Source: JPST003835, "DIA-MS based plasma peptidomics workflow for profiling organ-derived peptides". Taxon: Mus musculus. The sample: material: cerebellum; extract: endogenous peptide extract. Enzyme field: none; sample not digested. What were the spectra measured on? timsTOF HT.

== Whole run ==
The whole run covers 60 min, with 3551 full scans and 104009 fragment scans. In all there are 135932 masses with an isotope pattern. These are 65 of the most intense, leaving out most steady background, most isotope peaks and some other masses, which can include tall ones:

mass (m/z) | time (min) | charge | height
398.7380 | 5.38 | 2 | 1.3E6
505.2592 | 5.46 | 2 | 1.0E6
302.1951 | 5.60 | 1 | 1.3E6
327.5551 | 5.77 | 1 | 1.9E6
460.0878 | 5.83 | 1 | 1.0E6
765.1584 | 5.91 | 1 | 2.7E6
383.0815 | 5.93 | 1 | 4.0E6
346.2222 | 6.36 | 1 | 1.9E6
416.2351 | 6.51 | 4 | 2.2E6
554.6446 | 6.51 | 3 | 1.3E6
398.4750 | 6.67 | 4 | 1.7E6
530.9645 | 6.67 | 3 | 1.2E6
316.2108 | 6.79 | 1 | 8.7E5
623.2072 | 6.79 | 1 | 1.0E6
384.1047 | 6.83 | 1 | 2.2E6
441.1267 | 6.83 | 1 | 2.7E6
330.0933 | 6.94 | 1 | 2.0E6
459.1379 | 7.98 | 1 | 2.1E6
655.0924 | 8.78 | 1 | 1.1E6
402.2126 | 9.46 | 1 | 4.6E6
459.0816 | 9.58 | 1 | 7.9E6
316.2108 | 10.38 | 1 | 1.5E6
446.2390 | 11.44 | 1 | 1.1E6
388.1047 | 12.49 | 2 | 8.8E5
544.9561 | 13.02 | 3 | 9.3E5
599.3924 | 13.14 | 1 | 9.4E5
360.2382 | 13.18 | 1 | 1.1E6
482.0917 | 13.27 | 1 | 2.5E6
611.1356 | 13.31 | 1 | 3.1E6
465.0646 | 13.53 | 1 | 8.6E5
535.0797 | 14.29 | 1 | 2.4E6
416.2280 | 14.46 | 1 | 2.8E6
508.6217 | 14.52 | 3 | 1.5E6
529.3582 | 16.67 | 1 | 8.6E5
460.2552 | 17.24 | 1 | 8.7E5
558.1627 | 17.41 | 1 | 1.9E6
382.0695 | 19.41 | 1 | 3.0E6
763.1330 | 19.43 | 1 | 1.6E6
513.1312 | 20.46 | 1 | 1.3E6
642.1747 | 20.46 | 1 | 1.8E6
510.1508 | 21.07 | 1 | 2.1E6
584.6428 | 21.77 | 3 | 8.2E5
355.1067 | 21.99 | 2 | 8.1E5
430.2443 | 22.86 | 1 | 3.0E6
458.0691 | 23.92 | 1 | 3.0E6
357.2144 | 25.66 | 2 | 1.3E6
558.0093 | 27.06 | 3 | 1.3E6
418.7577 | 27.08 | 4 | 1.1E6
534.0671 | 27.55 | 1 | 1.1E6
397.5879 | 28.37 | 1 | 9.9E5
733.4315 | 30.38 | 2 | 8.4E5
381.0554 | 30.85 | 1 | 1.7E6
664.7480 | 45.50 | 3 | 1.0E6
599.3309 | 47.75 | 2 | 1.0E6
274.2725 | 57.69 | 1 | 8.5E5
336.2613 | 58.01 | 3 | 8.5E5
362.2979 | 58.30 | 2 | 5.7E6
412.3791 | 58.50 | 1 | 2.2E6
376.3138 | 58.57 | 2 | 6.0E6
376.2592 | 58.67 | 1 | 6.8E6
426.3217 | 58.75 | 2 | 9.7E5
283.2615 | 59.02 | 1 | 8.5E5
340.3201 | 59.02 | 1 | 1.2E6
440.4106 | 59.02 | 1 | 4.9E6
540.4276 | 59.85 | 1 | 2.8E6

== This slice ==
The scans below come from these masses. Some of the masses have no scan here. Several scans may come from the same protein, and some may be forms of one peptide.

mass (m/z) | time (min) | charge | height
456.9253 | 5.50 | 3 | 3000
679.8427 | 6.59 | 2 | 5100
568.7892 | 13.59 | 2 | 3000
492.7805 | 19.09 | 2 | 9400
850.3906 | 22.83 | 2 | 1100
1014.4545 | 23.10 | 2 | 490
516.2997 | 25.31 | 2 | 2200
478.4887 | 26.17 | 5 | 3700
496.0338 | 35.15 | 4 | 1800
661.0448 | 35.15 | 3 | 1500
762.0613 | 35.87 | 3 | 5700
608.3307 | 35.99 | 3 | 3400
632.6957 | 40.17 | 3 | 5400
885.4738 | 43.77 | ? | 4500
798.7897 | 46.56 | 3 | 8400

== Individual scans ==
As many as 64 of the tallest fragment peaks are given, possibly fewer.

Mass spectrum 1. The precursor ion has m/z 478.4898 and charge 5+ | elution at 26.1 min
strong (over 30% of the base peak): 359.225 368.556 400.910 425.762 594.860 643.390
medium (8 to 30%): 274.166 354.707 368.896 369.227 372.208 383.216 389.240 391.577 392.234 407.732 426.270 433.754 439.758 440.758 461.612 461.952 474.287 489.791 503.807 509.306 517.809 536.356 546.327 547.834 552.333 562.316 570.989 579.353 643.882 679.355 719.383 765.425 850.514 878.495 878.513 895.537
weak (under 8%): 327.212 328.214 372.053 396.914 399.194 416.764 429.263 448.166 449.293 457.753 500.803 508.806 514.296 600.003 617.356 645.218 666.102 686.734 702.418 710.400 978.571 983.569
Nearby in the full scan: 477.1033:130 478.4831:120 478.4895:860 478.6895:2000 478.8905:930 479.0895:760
Match: NGINRPLIKPQRRLSASRRVG, probability 90%
Source protein: Transcription factor GATA-4 (Gata4, Q08369)
Peak labels:
ion	m/z
y10 2+	579.353
y11 2+	643.390
y11 3+	429.263
y12 3+	461.612
b4	399.194
b7	765.425
b7 2+	383.216
b8	878.513
b8 2+	439.758
b9 2+	503.807
b10 2+	552.333
b10 3+	368.556
b18 3+	686.734
y9-H2O	983.569
a8	850.514

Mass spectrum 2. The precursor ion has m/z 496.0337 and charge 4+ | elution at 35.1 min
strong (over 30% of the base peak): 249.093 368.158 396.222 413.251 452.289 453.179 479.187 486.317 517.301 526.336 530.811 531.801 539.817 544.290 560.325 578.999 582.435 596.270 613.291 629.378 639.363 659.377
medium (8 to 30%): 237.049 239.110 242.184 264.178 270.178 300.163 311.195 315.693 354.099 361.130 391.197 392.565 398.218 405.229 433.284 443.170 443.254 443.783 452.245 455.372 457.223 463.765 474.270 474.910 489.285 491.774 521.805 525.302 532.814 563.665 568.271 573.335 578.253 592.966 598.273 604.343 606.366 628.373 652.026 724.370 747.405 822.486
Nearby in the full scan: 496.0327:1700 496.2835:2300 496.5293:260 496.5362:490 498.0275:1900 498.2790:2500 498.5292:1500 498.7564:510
Match: [+42.0106]-SHTEVKLKIPFGNKLLD, probability 99%
Source protein: Testis-expressed protein 30 (Tex30, Q3TUU5)
Peak labels:
ion	m/z
y6	659.377
y8 2+	452.245
y11 2+	629.378
b3	368.158
b5	596.270
b6	724.370
b9 2+	539.817
b10 3+	392.565
b13 2+	747.405
b15 3+	578.999
b4-H2O	479.187
b5-H2O	578.253
b8-H2O 2+	474.270
b9-H2O 2+	530.811
a2	239.110
a5	568.271
p-NH3 4+	491.774
int. GNKL	413.251
int. PFGNK	544.290

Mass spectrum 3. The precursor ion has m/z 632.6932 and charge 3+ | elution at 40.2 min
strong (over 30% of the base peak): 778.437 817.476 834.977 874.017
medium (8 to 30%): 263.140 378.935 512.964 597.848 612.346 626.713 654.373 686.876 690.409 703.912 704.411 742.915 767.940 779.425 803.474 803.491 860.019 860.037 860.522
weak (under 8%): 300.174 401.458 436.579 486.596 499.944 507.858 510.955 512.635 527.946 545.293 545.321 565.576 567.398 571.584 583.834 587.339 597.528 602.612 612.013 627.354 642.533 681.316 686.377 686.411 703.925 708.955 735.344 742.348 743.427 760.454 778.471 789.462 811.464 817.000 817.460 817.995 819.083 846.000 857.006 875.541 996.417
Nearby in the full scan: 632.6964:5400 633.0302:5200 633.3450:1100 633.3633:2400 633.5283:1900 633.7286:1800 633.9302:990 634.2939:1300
Match: GGLIALRLPETREQVLM, probability 99%
Source protein: Synaptic vesicle glycoprotein 2B (Sv2b, Q8BG39)
Peak labels:
ion	m/z
y2	263.140
y11 2+	686.377
y12 2+	742.915
y13 2+	778.437
y14 2+	834.977
b13 2+	703.912
b14 2+	767.940
b15 2+	817.476
b16 2+	874.017
b13 2+ 13C	704.411

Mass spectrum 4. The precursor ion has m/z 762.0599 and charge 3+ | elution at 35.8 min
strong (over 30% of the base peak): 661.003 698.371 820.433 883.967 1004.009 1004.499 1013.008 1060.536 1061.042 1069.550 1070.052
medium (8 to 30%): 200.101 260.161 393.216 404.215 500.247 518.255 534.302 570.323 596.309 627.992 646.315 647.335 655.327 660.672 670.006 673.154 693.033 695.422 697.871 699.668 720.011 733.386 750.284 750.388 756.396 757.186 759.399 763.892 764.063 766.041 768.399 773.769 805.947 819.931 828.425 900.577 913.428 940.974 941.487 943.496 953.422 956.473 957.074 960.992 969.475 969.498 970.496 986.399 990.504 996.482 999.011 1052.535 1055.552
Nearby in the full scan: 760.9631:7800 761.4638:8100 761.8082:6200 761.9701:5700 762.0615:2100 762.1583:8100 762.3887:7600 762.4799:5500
Match: AQEKLYKEYLQMLQNGSLQ, probability 99%
Source protein: Cysteine--tRNA ligase, cytoplasmic (Cars1, Q9ER72)
Peak labels:
ion	m/z
y2	260.161
y4	404.215
y5	518.255
y6	646.315
y7	759.399
b2	200.101
b5	570.323
b6	733.386
b11 2+	697.871
b13 2+	819.931
b14 2+	883.967
b15 2+	940.974
b16 2+	969.498
b17 2+	1013.008
b18 2+	1069.550
y5-H2O	500.247
b16-NH3 2+	960.992
b17-H2O 2+	1004.009
b17-NH3 2+	1004.499
b18-H2O 2+	1060.536
b18-NH3 2+	1061.042
b13 2+ 13C	820.433
b18 2+ 13C	1070.052

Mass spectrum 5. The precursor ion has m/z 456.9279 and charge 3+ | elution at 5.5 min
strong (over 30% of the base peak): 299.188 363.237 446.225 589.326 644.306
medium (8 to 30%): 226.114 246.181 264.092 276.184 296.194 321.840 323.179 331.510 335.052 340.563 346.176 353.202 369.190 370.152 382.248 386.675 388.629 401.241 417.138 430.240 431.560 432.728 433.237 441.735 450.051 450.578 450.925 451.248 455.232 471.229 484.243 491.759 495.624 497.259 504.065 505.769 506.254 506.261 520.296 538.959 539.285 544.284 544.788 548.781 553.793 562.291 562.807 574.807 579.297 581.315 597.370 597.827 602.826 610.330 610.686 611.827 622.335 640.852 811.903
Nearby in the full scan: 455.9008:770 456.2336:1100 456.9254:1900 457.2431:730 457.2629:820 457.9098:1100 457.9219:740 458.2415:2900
Match: RSSPTDKHTLVK, probability 90%
Source protein: Calcium-transporting ATPase (Atp2b3, Q0VF55) (or a close relative)
Peak labels:
ion	m/z
y2	246.181
y5	597.370
y5 2+	299.188
y6 2+	363.237
b6	644.306
b8 2+	455.232
b10 2+	562.291
b11 2+	611.827
y11-H2O 2+	597.827
b8-H2O 2+	446.225
b11-H2O 2+	602.826
p-H2O 3+	450.925
p-NH3 3+	451.248

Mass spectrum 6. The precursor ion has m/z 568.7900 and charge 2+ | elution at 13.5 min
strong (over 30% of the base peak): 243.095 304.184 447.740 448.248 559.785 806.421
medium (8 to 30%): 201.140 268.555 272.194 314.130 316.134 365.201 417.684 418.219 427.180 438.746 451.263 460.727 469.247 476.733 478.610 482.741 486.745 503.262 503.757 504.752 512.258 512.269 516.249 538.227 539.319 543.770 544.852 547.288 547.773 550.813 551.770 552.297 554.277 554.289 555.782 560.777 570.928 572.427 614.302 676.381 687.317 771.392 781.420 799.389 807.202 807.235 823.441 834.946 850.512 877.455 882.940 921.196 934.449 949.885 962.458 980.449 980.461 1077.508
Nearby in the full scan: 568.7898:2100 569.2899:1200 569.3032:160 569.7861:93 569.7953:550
Match: [+42.0106]-AEASERLYR, probability 99%
Source protein: Poly [ADP-ribose] polymerase 1 (Parp1, P11103)
Peak labels:
ion	m/z
y3	451.263
y4 2+	304.184
y6	823.441
y7 2+	447.740
y8 2+	512.269
b2	243.095
b3	314.130
b7	799.389
b8	962.458
y6-NH3	806.421
y7-NH3	877.455
y7-H2O 2+	438.746
y8-H2O 2+	503.262
y8-NH3 2+	503.757
a7	771.392
p-H2O 2+	559.785

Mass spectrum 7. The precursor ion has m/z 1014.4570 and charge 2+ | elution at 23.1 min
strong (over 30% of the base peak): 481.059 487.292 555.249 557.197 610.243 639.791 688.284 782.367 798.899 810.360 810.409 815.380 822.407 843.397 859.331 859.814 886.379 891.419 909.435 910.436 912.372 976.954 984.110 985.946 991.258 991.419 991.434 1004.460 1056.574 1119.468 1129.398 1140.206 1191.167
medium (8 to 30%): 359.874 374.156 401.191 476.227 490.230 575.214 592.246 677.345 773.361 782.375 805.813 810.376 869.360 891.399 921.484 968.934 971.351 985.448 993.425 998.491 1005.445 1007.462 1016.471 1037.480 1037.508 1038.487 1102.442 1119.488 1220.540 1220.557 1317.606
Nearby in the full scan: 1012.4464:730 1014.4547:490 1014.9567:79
Match: SSQGSYTVVQPTDDSLEQS, probability 90%
Source protein: FERM domain-containing protein 8 (Frmd8, Q3UFK8)
Peak labels:
ion	m/z
y4	476.227
y9	991.419
y10	1119.488
y12	1317.606
b6	610.243
b8	810.360
b9	909.435
b10	1037.480
y10-NH3	1102.442
b6-H2O	592.246
b9-H2O	891.419
a8	782.367
p-H2O 2+	1005.445
b10 13C	1038.487

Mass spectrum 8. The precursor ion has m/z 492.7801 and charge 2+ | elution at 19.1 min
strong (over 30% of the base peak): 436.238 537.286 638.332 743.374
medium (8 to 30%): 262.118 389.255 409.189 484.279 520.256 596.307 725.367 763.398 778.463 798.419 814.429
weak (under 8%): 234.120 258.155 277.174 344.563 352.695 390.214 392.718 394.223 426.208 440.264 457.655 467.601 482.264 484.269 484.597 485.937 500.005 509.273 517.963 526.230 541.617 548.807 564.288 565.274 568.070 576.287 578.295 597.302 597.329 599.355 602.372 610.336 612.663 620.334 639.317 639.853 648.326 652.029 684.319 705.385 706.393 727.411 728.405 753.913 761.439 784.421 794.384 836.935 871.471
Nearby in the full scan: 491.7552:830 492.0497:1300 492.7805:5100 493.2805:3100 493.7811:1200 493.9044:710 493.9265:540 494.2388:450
Match: LKFNFKTS, probability 99%
Source protein: Poly [ADP-ribose] polymerase 1 (Parp1, P11103)
Peak labels:
ion	m/z
y4	482.264
y5	596.307
y6	743.374
y7	871.471
y7 2+	436.238
b3	389.255
b6	778.463
b7 2+	440.264
y5-H2O	578.295
y6-H2O	725.367
b6-NH3	761.439
p-NH3 2+	484.269
int. KFN	390.214
int. FNF	409.189
int. KFNF	537.286

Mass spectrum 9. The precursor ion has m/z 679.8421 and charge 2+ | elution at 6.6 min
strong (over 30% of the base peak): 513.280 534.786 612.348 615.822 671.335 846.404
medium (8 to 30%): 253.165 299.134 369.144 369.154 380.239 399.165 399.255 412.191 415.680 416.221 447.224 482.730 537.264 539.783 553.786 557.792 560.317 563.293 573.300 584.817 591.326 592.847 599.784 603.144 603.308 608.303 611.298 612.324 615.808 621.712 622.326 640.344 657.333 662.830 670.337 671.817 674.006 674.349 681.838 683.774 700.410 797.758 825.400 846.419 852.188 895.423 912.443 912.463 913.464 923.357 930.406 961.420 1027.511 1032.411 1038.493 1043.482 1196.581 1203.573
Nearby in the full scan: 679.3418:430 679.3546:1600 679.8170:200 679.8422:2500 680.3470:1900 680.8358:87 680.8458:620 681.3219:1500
Match: RLQDVANDRGSQ, probability 99%
Source protein: Retinoblastoma-like protein 2 (Rbl2, Q64700)
Peak labels:
ion	m/z
y4	447.224
y8	846.404
y9	961.420
b4	513.280
b5	612.348
b8	912.463
b9 2+	534.786
b10 2+	563.293
b2-NH3	253.165
b3-H2O	380.239
b8-NH3	895.423
p-NH3 2+	671.335
b8 13C	913.464

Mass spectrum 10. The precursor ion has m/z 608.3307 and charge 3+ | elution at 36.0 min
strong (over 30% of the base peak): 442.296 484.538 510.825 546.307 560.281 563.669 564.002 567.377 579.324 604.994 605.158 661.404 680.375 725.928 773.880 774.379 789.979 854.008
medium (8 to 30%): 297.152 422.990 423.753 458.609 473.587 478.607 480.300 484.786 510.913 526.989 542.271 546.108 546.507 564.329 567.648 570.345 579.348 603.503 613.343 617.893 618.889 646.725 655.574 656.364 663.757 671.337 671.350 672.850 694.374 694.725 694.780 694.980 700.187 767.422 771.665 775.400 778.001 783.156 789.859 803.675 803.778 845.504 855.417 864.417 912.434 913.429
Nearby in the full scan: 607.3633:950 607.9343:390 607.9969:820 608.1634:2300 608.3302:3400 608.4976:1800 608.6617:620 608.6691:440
Match: no reliable match

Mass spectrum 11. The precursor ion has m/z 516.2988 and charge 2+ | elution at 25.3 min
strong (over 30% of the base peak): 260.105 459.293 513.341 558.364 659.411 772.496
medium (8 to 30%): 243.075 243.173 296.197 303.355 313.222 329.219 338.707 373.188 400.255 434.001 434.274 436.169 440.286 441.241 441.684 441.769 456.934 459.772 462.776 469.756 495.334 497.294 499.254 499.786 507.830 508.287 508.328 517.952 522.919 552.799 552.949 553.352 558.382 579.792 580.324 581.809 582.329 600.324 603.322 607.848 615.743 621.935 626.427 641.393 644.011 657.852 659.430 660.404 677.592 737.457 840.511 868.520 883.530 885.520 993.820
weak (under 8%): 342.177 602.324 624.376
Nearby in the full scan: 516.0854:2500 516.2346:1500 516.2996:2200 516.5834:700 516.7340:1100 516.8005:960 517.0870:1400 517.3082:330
Match: MQLTVKALQ, probability 95%
Source protein: Ubiquitin-like protein 4A (Ubl4a, P21126)
Peak labels:
ion	m/z
y4	459.293
y5	558.364
y6	659.411
y7	772.496
b2	260.105
b3	373.188
b8	885.520
y6-H2O	641.393
y8-NH3	883.530
y8-H2O 2+	441.769
b2-NH3	243.075
int. KAL	313.222
int. TVK	329.219
int. TVKA	400.255

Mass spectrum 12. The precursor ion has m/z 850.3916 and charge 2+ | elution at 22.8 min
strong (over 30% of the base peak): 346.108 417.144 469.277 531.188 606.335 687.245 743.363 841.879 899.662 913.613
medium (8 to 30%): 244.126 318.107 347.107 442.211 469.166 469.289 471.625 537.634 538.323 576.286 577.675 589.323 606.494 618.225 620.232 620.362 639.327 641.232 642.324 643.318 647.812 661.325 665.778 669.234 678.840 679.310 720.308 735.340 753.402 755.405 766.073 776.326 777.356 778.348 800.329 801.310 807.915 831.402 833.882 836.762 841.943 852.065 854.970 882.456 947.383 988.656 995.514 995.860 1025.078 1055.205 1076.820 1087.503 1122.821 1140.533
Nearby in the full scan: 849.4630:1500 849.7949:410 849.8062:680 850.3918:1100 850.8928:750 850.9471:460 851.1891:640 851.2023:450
Match: [+42.0106]-GDMANSSIEFHPKPQ, probability 99%
Source protein: Calcium-transporting ATPase (Atp2b3, Q0VF55)
Peak labels:
ion	m/z
y2	244.126
y4	469.277
y5	606.335
y6	753.402
y7	882.456
y11 2+	642.324
y13 2+	743.363
b3	346.108
b4	417.144
b5	531.188
b6	618.225
b9	947.383
b14 2+	777.356
b7-H2O	687.245
b8-H2O	800.329
b8-NH3	801.310
b13-NH3 2+	720.308
a3	318.107
p-NH3 2+	841.879

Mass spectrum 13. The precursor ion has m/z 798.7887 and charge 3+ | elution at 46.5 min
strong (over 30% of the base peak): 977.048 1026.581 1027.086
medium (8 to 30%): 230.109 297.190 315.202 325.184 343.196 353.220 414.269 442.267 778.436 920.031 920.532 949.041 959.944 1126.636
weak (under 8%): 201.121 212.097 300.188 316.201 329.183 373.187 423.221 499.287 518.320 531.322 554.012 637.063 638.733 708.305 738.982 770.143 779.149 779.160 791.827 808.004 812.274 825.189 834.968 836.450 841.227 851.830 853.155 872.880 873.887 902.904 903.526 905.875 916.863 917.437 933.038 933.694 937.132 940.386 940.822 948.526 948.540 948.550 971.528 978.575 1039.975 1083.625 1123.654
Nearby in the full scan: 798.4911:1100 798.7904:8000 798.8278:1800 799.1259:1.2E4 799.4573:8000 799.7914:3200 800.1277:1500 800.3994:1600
Match: AASLVGGGLIALRLPETREQVLM, probability 90%
Source protein: Synaptic vesicle glycoprotein 2B (Sv2b, Q8BG39)
Peak labels:
ion	m/z
y13 2+	778.436
y14 2+	834.968
y16 2+	920.031
y17 2+	948.540
y18 2+	977.048
y19 2+	1026.581
y21 2+	1126.636
b4	343.196
b5	442.267
b6	499.287
b4-H2O	325.184
a4	315.202
a5	414.269
y16 2+ 13C	920.532
y19 2+ 13C	1027.086

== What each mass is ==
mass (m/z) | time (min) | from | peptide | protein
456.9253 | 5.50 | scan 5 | RSSPTDKHTLVK | Atp2b3 (or a close relative)
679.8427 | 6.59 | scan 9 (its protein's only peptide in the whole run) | RLQDVANDRGSQ | Rbl2 (rests on one peptide)
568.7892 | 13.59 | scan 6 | [+42.0106]-AEASERLYR | Parp1
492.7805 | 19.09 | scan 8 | LKFNFKTS | Parp1
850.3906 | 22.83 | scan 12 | [+42.0106]-GDMANSSIEFHPKPQ | Atp2b3
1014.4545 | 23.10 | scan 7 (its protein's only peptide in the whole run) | SSQGSYTVVQPTDDSLEQS | Frmd8 (rests on one peptide)
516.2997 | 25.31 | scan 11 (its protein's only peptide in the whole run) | MQLTVKALQ | Ubl4a (rests on one peptide)
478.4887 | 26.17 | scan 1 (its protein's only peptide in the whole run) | NGINRPLIKPQRRLSASRRVG | Gata4 (rests on one peptide)
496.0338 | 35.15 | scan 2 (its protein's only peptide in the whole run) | [+42.0106]-SHTEVKLKIPFGNKLLD | Tex30 (rests on one peptide)
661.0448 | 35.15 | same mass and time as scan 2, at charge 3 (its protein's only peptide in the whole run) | [+42.0106]-SHTEVKLKIPFGNKLLD | Tex30 (rests on one peptide)
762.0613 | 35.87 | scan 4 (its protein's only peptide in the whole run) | AQEKLYKEYLQMLQNGSLQ | Cars1 (rests on one peptide)
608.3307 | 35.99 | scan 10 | unlabelled | -
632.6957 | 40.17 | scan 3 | GGLIALRLPETREQVLM | Sv2b
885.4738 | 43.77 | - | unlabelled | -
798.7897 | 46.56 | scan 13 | AASLVGGGLIALRLPETREQVLM | Sv2b

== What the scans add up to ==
- Scans 3 and 13: 2 peptides of Synaptic vesicle glycoprotein 2B (Sv2b, Q8BG39). These scans cover residues 661-683 of its 683 residues.
- Scans 5 and 12: 2 peptides of Calcium-transporting ATPase (Atp2b3, Q0VF55). These scans cover residues 2-16 and 764-775 of its 1220 residues. 1 of the peptides could also come from a close relative.
- Scans 6 and 8: 2 peptides of Poly [ADP-ribose] polymerase 1 (Parp1, P11103). These scans cover residues 2-10 and 1004-1011 of its 1013 residues.